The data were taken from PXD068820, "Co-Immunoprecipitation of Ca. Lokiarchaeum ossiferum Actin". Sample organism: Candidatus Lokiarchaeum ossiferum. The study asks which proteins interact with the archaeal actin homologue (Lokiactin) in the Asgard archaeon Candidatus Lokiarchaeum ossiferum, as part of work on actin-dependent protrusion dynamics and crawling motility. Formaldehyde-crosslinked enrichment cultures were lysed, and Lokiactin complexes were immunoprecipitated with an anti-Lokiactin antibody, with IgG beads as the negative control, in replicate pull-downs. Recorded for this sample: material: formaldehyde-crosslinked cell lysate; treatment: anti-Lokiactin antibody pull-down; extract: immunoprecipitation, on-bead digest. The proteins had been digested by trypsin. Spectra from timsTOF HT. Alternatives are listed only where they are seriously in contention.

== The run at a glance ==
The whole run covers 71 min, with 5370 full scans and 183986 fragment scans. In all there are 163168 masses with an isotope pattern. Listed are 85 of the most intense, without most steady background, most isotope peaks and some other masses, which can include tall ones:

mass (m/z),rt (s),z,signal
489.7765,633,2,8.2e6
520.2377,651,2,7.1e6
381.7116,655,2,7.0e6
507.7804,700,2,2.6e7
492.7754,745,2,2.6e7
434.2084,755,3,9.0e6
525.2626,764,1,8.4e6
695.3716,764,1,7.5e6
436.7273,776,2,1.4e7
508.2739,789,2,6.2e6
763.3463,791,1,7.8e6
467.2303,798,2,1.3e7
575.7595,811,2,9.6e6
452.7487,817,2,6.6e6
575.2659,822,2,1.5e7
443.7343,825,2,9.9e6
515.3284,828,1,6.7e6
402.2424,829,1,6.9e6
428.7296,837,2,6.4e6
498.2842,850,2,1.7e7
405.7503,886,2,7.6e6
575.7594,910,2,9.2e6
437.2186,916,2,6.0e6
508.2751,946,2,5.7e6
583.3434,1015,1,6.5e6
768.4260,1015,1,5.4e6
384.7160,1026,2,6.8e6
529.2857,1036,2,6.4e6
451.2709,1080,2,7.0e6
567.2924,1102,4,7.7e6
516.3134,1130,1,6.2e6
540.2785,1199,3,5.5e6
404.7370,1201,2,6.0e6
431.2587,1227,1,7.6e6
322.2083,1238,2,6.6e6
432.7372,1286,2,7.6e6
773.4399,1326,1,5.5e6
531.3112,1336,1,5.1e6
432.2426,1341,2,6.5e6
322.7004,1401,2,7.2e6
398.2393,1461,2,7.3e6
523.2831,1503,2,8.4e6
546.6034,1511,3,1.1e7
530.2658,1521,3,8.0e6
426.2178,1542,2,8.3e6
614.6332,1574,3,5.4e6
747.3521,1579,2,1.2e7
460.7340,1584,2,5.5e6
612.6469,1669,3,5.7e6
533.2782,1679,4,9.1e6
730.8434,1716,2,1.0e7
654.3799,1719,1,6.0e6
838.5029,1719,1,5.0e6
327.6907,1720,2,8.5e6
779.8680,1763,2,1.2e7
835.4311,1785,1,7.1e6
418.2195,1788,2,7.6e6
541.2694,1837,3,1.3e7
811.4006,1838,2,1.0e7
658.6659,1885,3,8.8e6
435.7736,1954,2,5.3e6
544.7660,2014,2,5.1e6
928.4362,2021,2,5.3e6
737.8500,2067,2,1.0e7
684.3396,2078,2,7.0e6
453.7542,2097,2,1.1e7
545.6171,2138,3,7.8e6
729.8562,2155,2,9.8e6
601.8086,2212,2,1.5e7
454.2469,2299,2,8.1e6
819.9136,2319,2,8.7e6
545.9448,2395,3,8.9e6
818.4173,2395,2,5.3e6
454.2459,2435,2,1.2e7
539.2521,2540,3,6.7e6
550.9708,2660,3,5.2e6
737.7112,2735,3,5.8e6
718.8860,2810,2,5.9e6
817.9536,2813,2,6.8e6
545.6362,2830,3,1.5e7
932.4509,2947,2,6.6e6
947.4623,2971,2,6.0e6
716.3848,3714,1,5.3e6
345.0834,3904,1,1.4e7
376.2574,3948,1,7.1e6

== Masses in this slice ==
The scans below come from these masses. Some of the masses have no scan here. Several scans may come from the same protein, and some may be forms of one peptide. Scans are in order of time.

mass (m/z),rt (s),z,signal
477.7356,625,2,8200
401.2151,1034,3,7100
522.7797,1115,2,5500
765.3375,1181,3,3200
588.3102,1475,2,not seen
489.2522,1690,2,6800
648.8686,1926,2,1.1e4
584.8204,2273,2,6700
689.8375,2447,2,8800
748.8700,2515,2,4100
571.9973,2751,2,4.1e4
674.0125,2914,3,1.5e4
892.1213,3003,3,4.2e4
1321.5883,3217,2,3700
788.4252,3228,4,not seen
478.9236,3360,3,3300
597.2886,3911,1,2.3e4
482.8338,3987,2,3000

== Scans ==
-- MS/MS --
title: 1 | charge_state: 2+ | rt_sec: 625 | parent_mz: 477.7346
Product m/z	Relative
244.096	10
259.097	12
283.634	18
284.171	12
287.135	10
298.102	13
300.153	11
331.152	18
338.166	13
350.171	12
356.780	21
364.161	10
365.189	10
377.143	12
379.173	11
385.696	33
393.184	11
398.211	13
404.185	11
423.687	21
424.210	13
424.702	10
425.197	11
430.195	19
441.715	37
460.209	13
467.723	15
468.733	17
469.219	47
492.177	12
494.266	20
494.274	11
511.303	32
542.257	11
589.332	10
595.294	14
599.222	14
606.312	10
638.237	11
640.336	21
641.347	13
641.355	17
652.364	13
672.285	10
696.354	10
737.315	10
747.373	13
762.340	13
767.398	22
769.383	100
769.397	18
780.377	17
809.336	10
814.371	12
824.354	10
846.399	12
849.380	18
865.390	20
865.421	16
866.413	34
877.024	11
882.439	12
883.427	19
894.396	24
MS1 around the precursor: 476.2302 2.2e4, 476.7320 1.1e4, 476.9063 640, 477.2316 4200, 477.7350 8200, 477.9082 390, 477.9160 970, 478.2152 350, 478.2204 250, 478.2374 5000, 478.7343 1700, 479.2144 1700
Annotated peaks: 284.17 (y2 +HK), 398.21 (y3 +N), 511.30 (y4 +L), 640.34 (y5 +E), 769.38 (y6 +E), 883.43 (y7 +N), 494.27 (y4-NH3), 865.42 (y7-H2O), 866.41 (y7-NH3), 298.10 (b3-NH3), 287.14 (a3), 468.73 (prec-H2O^2), 469.22 (prec-NH3^2)
Peptide call: ANEELNHK
Match probability: 99%
Protein: DNA topoisomerase 6 subunit B (NEF87_001819, A0ABY6HPU1)

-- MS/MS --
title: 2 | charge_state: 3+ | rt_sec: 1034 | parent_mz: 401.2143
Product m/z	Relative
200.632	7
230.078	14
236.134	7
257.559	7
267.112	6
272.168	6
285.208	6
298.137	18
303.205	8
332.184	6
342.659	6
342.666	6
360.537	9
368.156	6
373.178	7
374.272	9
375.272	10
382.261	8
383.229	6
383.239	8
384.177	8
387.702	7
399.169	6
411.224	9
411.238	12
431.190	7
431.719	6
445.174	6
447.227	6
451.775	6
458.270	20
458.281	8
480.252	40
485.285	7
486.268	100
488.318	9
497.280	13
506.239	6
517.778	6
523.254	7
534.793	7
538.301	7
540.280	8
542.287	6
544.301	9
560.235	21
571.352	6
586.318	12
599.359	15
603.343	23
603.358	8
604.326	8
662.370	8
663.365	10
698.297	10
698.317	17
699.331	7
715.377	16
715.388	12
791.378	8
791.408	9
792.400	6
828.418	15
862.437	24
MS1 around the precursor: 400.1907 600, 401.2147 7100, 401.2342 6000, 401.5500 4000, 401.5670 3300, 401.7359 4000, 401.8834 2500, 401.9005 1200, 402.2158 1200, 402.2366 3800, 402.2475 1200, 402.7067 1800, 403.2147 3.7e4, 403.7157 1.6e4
Annotated peaks: 662.37 (y5), 791.41 (y6 +E), 862.44 (y7 +A), 431.72 (y7^2), 480.25 (y8^2 +P), 544.30 (y9^2 +K), 411.24 (b4), 540.28 (b5 +E), 382.26 (y3-H2O), 383.24 (y3-NH3), 497.28 (y4-H2O), 523.25 (b5-NH3), 560.24 (internal-PAEFD)
Peptide call: NKPAEFDPRK
Match probability: 99%
Protein: Fructose-bisphosphate aldolase class 2 (NEF87_000622, A0ABY6HN82)

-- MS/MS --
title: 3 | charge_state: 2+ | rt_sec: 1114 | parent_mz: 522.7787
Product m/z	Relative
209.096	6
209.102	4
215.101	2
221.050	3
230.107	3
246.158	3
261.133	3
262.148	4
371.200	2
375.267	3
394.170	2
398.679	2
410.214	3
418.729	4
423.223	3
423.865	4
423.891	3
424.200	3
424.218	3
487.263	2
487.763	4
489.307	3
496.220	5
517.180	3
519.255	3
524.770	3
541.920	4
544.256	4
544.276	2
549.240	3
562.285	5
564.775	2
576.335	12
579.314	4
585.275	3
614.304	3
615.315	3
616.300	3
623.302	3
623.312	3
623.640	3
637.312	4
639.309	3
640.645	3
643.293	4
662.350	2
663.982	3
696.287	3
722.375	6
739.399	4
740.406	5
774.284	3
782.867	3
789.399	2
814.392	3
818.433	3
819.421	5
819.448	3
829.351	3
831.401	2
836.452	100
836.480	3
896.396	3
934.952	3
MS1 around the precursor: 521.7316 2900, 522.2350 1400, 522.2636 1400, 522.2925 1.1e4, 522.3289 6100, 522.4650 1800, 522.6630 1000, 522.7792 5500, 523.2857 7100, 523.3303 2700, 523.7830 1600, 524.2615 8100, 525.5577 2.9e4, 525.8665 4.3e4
Annotated peaks: 489.31 (y4), 576.34 (y5 +S), 739.40 (y6 +Y), 836.45 (y7 +P), 418.73 (y7^2), 487.26 (y8^2 +H), 209.10 (b2 +AH), 722.38 (y6-NH3), 818.43 (y7-H2O), 819.42 (y7-NH3), 410.21 (y7-NH3^2), 562.29 (internal-PYSLT)
Peptide call: AHPYSLTQK
Match probability: 99%
Protein: DNA topoisomerase 6 subunit B (NEF87_001819, A0ABY6HPU1)

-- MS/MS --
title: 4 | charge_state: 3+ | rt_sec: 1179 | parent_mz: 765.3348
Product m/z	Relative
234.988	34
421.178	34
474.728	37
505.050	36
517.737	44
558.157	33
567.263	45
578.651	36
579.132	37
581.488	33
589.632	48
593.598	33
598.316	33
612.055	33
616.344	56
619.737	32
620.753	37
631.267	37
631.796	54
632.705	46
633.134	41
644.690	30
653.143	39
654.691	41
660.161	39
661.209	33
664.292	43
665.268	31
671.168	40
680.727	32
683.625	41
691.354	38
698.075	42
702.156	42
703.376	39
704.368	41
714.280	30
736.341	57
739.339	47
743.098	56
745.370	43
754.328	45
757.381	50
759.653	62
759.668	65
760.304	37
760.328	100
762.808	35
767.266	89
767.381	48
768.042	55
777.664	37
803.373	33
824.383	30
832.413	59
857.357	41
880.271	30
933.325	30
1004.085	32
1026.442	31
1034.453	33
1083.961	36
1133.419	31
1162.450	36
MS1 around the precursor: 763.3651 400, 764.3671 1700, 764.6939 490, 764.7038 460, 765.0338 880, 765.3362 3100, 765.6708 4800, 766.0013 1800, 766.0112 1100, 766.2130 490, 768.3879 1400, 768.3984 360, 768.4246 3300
Annotated peaks: 616.34 (y5), 703.38 (y6 +S), 832.41 (y7 +E), 517.74 (y9^2 +SD), 631.80 (y11^2 +EV), 803.37 (y14^2 +DEV), 933.33 (b8), 665.27 (b12-H2O^2), 759.65 (prec-NH3^3)
Peptide call: KDENSDDEVEVSDESESPRK
Match probability: 90%
Protein: DNA topoisomerase 6 subunit B (NEF87_001819, A0ABY6HPU1)

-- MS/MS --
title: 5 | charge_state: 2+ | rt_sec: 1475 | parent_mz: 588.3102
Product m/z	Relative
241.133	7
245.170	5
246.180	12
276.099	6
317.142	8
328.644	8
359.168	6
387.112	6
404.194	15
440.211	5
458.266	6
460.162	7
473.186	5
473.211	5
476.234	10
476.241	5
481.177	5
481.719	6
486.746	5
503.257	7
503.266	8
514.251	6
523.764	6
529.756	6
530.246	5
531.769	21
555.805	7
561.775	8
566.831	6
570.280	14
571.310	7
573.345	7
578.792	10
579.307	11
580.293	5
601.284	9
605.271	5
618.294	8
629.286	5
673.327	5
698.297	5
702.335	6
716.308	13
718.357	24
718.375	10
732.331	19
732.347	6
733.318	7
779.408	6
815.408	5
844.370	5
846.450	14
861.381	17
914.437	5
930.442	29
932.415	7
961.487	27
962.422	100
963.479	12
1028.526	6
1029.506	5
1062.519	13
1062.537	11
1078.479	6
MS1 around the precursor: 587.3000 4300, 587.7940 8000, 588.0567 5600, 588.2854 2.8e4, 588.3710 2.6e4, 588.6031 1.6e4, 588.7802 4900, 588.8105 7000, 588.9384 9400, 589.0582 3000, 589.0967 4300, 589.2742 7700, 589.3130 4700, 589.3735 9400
Annotated peaks: 246.18 (y2 +VK), 476.23 (y4 +DD), 605.27 (y5 +E), 718.36 (y6 +L), 846.45 (y7 +K), 961.49 (y8 +D), 1062.54 (y9 +T), 531.77 (y9^2), 458.27 (b4), 815.41 (b7 +LED), 930.44 (b8 +D), 1029.51 (b9 +V), 579.31 (prec-H2O^2), 473.19 (internal-LEDD)
Peptide call: ITDKLEDDVK
Match probability: 99%
Protein: DNA topoisomerase 6 subunit B (NEF87_001819, A0ABY6HPU1)

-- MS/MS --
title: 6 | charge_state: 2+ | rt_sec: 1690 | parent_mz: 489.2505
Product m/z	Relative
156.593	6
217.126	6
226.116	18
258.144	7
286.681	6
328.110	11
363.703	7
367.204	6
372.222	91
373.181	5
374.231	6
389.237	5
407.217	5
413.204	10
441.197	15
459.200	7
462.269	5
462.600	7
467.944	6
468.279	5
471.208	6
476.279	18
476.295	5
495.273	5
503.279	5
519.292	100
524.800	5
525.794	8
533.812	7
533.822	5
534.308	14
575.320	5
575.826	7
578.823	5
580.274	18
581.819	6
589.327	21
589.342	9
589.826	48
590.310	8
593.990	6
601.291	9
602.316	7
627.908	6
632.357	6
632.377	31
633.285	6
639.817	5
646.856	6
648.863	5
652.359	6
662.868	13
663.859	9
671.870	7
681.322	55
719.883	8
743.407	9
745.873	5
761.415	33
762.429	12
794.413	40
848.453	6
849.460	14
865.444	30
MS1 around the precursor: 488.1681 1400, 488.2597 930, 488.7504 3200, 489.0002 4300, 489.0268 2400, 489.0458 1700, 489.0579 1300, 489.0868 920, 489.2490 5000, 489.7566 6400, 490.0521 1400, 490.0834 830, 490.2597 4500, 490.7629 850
Annotated peaks: 372.22 (y3 +PQK), 519.29 (y4 +F), 632.38 (y5 +I), 761.42 (y6 +E), 848.45 (y7 +S), 459.20 (b4), 258.14 (y2-NH3), 743.41 (y6-H2O), 328.11 (b3-H2O), 441.20 (b4-H2O)
Peptide call: ESEIFPQK
Match probability: 99%
Protein: DNA topoisomerase 6 subunit B (NEF87_001819, A0ABY6HPU1)

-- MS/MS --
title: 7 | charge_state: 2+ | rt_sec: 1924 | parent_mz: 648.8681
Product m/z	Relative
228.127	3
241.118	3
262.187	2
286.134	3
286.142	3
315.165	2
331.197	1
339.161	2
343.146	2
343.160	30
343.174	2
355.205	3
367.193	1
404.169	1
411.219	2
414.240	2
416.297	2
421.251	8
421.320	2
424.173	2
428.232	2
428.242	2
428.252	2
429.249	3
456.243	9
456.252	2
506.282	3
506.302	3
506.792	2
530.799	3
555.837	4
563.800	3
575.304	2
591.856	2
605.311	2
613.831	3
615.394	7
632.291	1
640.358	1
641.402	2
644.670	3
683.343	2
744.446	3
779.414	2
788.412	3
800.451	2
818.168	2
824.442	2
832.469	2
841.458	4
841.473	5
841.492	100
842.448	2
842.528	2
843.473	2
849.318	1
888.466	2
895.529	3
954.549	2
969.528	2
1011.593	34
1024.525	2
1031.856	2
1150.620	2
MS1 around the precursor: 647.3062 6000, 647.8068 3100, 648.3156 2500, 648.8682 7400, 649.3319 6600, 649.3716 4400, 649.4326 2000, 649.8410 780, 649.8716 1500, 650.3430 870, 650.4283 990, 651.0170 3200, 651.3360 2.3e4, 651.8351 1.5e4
Annotated peaks: 416.30 (y3 +LRK), 615.39 (y5 +AQ), 744.45 (y6 +E), 841.49 (y7 +P), 421.25 (y7^2), 1011.59 (y9 +GI), 506.30 (y9^2), 555.84 (y10^2 +V), 286.14 (b3 +DAV), 343.16 (b4 +G), 456.24 (b5 +I), 1150.62 (b11), 315.17 (a4), 428.25 (a5), 640.36 (prec-NH3^2)
Peptide call: DAVGIPEAQLRK
Match probability: 99%
Protein: Fructose-bisphosphate aldolase class 2 (NEF87_000622, A0ABY6HN82)

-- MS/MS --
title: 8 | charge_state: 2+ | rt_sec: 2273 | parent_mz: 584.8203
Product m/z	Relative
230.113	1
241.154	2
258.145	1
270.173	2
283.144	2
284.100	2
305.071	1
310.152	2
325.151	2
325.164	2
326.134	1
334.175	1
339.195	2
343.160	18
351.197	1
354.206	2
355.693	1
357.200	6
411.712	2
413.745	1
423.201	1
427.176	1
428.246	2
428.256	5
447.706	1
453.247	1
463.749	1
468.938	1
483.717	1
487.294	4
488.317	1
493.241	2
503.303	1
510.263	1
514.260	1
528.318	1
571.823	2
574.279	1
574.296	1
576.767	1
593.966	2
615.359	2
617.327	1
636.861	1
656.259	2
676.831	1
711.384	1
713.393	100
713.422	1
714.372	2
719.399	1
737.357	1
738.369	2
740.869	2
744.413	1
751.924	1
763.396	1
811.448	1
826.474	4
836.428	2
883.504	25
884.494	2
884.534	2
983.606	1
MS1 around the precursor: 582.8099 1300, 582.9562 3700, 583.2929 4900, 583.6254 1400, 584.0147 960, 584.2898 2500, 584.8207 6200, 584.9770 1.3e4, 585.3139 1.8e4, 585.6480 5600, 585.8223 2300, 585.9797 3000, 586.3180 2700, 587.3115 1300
Compared with scan 7, this peptide measures about 128.10 Da lighter. Shared peaks include that scan's b4. Moved by the same mass, divided by the ion's charge: that scan's y5 to 487.29 (y4 here), y7 to 713.39 (y6 here), y7^2 to 357.20 (y6^2 here), y9 to 883.50 (y8 here).
Annotated peaks: 487.29 (y4), 713.39 (y6 +PE), 357.20 (y6^2), 826.47 (y7 +I), 413.75 (y7^2), 883.50 (y8 +G), 343.16 (b4), 325.15 (b4-H2O), 258.15 (a3)
Peptide call: DAVGIPEAQLR
Match probability: 90%
Protein: Fructose-bisphosphate aldolase class 2 (NEF87_000622, A0ABY6HN82)

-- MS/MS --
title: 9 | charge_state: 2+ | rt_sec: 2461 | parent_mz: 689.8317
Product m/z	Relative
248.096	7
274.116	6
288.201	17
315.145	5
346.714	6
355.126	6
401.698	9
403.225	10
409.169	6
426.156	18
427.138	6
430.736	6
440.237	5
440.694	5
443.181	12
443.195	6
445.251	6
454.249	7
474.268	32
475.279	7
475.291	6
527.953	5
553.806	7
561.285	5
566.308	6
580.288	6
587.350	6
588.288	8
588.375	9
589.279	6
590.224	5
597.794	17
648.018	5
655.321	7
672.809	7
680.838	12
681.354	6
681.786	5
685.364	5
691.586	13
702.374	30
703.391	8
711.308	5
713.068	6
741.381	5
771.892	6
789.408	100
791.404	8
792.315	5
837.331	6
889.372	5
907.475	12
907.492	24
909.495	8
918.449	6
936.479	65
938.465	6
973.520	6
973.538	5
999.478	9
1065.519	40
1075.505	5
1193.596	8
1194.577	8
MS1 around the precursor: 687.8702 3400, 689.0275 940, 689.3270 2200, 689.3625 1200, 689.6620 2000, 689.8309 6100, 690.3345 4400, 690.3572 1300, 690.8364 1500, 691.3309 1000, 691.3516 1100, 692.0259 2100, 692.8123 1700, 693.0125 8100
Annotated peaks: 288.20 (y2 +IR), 403.23 (y3 +D), 474.27 (y4 +A), 587.35 (y5 +I), 702.37 (y6 +D), 789.41 (y7 +S), 936.48 (y8 +F), 1065.52 (y9 +E), 1193.60 (y10 +Q), 443.20 (b4), 792.32 (b7 +FSD), 685.36 (y6-NH3), 588.29 (y10-H2O^2), 426.16 (b4-NH3), 680.84 (prec-H2O^2)
Peptide call: ANQEFSDIADIR
Match probability: 99%
Protein: Long-chain-fatty-acyl-CoA reductase (NEF87_003607, A0ABY6HWV7)

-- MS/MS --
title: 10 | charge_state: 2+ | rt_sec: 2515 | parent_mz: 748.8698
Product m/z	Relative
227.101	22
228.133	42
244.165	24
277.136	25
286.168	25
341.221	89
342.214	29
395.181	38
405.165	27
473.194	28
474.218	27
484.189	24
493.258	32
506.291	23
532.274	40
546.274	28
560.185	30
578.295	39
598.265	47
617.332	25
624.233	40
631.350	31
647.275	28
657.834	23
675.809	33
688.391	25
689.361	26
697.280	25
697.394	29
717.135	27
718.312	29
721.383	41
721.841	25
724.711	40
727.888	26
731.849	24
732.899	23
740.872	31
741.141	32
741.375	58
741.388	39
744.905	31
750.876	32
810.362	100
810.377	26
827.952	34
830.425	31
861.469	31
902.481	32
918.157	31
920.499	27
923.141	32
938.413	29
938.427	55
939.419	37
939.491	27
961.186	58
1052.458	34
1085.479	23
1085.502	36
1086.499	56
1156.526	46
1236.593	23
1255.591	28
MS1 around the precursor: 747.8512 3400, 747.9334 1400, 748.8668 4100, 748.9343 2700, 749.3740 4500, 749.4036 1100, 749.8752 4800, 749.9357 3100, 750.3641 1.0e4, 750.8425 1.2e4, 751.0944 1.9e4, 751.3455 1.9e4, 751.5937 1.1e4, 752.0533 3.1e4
Annotated peaks: 532.27 (y5), 810.36 (y7 +YD), 938.43 (y8 +Q), 1085.48 (y9 +F), 1156.53 (y10 +A), 228.13 (b2 +LN), 341.22 (b3 +I)
Peptide call: LNIAFQYDAQEGK
Match probability: 95%
Protein: Uncharacterized protein (NEF87_004727, A0ABY6I1I8)

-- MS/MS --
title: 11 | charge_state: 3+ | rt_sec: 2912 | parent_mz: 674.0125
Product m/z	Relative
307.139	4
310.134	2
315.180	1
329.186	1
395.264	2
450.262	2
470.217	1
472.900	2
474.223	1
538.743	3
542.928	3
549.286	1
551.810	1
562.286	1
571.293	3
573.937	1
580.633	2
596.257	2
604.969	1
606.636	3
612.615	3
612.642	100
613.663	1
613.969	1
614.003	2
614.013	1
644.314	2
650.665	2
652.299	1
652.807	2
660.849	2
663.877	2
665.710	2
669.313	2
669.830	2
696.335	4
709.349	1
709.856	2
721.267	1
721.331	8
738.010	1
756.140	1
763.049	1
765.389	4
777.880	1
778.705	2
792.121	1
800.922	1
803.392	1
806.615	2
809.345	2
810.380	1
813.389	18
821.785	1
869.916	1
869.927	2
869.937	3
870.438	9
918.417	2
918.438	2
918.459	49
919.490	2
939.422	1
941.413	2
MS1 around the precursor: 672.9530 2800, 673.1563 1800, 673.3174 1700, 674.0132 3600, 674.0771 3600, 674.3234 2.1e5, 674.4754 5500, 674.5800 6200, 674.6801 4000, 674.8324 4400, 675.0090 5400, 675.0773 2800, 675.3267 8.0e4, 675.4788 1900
Annotated peaks: 307.14 (y2 +C(cam)K), 696.34 (y5 +FEI), 939.42 (y8 +GAD), 470.22 (y8^2), 538.74 (y9^2 +H), 596.26 (y10^2 +D), 652.81 (y11^2 +L), 721.33 (y12^2 +H), 777.88 (y13^2 +L), 813.39 (y14^2 +A), 869.94 (y15^2 +I), 918.46 (y16^2 +P), 612.64 (y16^3), 395.26 (b4), 800.92 (b15^2)
Peptide call: AIPIALHLDHGADFEIC(cam)K
Match probability: 99%
Protein: Fructose-bisphosphate aldolase class 2 (NEF87_000622, A0ABY6HN82)

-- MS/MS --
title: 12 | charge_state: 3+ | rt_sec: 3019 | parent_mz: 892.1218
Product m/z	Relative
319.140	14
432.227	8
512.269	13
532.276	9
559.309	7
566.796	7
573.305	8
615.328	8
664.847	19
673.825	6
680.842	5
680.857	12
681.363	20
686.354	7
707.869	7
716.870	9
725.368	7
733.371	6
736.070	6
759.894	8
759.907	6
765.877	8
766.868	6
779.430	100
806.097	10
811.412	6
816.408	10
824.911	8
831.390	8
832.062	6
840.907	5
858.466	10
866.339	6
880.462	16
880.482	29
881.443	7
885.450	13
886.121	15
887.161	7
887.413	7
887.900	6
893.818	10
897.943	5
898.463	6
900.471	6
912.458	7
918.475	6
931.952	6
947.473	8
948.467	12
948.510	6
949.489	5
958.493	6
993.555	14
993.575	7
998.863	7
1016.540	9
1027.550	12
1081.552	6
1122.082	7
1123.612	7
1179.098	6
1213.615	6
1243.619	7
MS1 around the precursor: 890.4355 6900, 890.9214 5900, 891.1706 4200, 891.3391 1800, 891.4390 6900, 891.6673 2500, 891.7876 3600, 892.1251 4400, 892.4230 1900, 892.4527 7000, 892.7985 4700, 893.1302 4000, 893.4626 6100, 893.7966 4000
Annotated peaks: 512.27 (y4), 779.43 (y7 +PAV), 880.48 (y8 +T), 1027.55 (y9 +F), 1243.62 (y11 +SE), 1213.62 (y22^2), 566.80 (b10^2), 680.86 (b12^2 +ID), 759.89 (b14^2 +AS), 897.94 (b16^2 +EF), 948.47 (b17^2 +T), 432.23 (y8-NH3^2), 532.28 (b5-H2O), 707.87 (b13-NH3^2), 886.12 (prec-H2O^3), 681.36 (b12^2 M+1)
Peptide call: TFTVTEKPEVIDASEFTPAVTTYK
Match probability: 40%

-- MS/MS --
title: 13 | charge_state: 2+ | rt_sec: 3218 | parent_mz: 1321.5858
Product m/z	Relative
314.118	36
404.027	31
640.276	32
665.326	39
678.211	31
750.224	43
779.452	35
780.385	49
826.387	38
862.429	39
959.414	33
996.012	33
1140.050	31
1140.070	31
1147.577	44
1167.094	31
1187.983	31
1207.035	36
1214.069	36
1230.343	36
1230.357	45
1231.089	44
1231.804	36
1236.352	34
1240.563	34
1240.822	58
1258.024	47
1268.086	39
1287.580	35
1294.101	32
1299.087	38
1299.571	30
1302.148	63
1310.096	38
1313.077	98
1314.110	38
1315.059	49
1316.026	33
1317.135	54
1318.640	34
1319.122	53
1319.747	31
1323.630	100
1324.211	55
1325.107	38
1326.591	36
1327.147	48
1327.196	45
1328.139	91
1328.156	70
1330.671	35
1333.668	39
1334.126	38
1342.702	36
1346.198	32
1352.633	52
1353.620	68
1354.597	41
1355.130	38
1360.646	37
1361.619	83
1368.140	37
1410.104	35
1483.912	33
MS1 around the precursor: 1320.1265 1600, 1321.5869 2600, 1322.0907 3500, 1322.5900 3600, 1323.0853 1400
Annotated peaks: 1326.59 (y11), 1299.57 (b11-NH3), 1313.08 (prec-NH3^2)
Peptide call: C(cam)VN(deam)LGQMHLFDSPWDGMLFMSR
Match probability: 30%
Other contenders: C(cam)VNLGQ(deam)MHLFDSPWDGMLFMSR (prob. 15%); C(cam)VNLGQMHLFDSPWDGMLFMSR isolated at M+1 (prob. 10%)
The extra dalton could be deamidation or an isotope peak.
Protein: Long-chain-fatty-acyl-CoA reductase (NEF87_003607, A0ABY6HWV7), if the peptide is right

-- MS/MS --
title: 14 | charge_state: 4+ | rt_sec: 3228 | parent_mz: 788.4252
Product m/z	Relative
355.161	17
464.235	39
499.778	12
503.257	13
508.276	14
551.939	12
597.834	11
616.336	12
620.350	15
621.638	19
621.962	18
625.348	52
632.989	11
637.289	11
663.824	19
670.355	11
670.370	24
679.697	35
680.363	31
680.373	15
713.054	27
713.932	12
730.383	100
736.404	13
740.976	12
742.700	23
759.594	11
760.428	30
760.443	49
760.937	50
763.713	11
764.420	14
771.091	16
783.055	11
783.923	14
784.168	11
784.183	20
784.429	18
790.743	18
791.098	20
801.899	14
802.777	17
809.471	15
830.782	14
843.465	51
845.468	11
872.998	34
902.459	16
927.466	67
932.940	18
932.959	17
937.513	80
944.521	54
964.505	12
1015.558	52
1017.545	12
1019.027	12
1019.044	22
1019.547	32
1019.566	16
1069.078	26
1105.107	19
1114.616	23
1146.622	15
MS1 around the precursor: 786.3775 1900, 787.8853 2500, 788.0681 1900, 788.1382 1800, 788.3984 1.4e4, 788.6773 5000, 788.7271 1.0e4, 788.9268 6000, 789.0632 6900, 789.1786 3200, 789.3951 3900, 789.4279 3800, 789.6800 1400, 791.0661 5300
Annotated peaks: 616.34 (y7), 730.38 (y8 +N), 843.47 (y9 +I), 944.52 (y10 +T), 1015.56 (y11 +A), 508.28 (y11^2), 1114.62 (y12 +V), 760.43 (b15^2), 873.00 (b17^2 +PQ), 937.51 (b18^2 +E), 625.35 (b18^3), 1019.04 (b19^2 +Y), 679.70 (b19^3), 736.40 (b21^3 +VA), 964.51 (b29^3), 783.92 (prec-H2O^4), 784.17 (prec-NH3^4), 355.16 (internal-PQE), 760.94 (b15^2 M+1), 1019.55 (b19^2 M+1)
Peptide call: KLPGFPIVLHGSSSVPQEYVATINANGGGLK
Match probability: 90%
Protein: Fructose-bisphosphate aldolase class 2 (NEF87_000622, A0ABY6HN82)

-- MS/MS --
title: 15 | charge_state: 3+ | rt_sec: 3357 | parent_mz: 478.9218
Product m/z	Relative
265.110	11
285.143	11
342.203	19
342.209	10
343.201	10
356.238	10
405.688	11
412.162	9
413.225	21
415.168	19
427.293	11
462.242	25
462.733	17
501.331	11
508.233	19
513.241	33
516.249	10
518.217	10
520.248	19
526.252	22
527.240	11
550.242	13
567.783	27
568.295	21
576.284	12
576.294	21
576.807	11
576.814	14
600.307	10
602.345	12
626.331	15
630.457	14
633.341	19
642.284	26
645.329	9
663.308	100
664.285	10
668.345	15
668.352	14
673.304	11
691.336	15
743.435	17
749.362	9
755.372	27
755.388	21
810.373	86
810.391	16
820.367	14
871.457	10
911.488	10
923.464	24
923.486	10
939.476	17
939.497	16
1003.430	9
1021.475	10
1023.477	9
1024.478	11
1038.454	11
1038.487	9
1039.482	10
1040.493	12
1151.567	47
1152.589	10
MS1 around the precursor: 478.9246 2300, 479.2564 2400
Annotated peaks: 526.25 (y4), 663.31 (y5 +H), 810.37 (y6 +F), 405.69 (y6^2), 923.46 (y7 +I), 462.24 (y7^2), 1038.49 (y8 +D), 1151.57 (y9 +L), 576.29 (y9^2), 668.35 (y11^2 +AI), 508.23 (y4-H2O), 1021.48 (y8-NH3), 567.78 (y9-NH3^2), 342.20 (internal-ILD), 1039.48 (y8 M+1), 1040.49 (y8 M+2)
Peptide call: VAILDIFHEYSK
Match probability: 99%
Protein: Long-chain-fatty-acyl-CoA reductase (NEF87_003607, A0ABY6HWV7)

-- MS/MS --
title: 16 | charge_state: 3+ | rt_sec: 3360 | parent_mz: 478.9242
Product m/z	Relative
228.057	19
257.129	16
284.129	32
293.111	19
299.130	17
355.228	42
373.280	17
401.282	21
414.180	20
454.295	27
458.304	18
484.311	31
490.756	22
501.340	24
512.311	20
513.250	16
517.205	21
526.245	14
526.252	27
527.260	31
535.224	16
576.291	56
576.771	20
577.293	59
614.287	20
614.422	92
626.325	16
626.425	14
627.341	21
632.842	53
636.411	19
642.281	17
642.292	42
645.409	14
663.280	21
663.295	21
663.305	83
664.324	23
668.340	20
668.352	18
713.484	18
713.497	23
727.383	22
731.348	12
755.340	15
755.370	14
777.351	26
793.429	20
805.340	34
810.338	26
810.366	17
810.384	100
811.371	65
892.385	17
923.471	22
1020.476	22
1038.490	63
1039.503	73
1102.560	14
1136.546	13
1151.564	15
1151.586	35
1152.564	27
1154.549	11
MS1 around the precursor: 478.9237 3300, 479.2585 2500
The same precursor as scan 15 and at about the same time. The peaks in common include scan 15's y4, y5, y6, y7, y8, y9, y9^2 and y11^2.
Annotated peaks: 526.25 (y4), 663.31 (y5 +H), 810.38 (y6 +F), 923.47 (y7 +I), 1038.49 (y8 +D), 1151.56 (y9 +L), 576.29 (y9^2), 632.84 (y10^2 +I), 668.35 (y11^2 +A), 512.31 (b5), 1020.48 (y8-H2O), 484.31 (a5), 414.18 (internal-FHE), 513.25 (internal-DIFH), 517.21 (internal-HEYS), 527.26 (internal-IFHE)
Peptide call: VAILDIFHEYSK
Match probability: 99%
Protein: Long-chain-fatty-acyl-CoA reductase (NEF87_003607, A0ABY6HWV7)

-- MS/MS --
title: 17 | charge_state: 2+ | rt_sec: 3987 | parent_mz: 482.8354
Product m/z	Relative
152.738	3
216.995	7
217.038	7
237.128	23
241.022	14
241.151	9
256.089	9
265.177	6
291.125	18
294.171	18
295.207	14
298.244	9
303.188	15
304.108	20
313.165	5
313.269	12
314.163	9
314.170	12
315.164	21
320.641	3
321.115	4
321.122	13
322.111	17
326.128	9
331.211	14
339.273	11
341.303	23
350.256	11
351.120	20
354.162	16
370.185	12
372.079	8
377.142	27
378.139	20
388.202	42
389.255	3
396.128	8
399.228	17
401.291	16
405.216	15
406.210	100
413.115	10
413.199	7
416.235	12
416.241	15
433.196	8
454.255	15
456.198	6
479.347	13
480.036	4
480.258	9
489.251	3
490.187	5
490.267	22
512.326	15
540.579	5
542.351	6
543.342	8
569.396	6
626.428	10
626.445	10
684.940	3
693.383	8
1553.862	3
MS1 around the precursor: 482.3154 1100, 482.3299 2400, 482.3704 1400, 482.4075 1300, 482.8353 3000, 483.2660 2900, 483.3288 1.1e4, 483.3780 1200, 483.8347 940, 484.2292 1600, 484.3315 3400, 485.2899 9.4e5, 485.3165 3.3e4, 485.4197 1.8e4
Annotated peaks: no ion series assigned
Peptide call: none found

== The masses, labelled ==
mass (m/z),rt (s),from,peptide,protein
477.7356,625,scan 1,ANEELNHK,DNA topoisomerase 6 subunit B (A0ABY6HPU1)
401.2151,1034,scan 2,NKPAEFDPRK,Fructose-bisphosphate aldolase class 2 (A0ABY6HN82)
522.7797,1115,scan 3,AHPYSLTQK,DNA topoisomerase 6 subunit B (A0ABY6HPU1)
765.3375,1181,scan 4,KDENSDDEVEVSDESESPRK,DNA topoisomerase 6 subunit B (A0ABY6HPU1)
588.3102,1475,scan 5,ITDKLEDDVK,DNA topoisomerase 6 subunit B (A0ABY6HPU1)
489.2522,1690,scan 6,ESEIFPQK,DNA topoisomerase 6 subunit B (A0ABY6HPU1)
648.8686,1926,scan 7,DAVGIPEAQLRK,Fructose-bisphosphate aldolase class 2 (A0ABY6HN82)
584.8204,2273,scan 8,DAVGIPEAQLR,Fructose-bisphosphate aldolase class 2 (A0ABY6HN82)
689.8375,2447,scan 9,ANQEFSDIADIR,Long-chain-fatty-acyl-CoA reductase (A0ABY6HWV7)
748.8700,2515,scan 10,LNIAFQYDAQEGK,Uncharacterized protein (A0ABY6I1I8)
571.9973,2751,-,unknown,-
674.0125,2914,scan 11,AIPIALHLDHGADFEIC(cam)K,Fructose-bisphosphate aldolase class 2 (A0ABY6HN82)
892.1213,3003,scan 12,TFTVTEKPEVIDASEFTPAVTTYK (only a guess),-
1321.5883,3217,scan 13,C(cam)VN(deam)LGQMHLFDSPWDGMLFMSR (only a guess),"Long-chain-fatty-acyl-CoA reductase (A0ABY6HWV7), if the peptide is right"
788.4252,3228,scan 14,KLPGFPIVLHGSSSVPQEYVATINANGGGLK,Fructose-bisphosphate aldolase class 2 (A0ABY6HN82)
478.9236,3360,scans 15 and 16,VAILDIFHEYSK,Long-chain-fatty-acyl-CoA reductase (A0ABY6HWV7)
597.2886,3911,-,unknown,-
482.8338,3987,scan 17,unknown,-

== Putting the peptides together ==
- Scans 1, 3, 4, 5 and 6: 5 peptides of DNA topoisomerase 6 subunit B (NEF87_001819, A0ABY6HPU1). These scans cover residues 571-580, 587-595, 658-665, 688-695 and 948-967 of its 1138 residues.
- Scans 2, 7, 8, 11 and 14: 5 peptides of Fructose-bisphosphate aldolase class 2 (NEF87_000622, A0ABY6HN82). These scans cover residues 88-105, 228-270 and 299-308 of its 337 residues.
- Scans 9, 15 and 16: 2 peptides of Long-chain-fatty-acyl-CoA reductase (NEF87_003607, A0ABY6HWV7). These scans cover residues 42-53 and 186-197 of its 428 residues. Scan 13 may belong here too.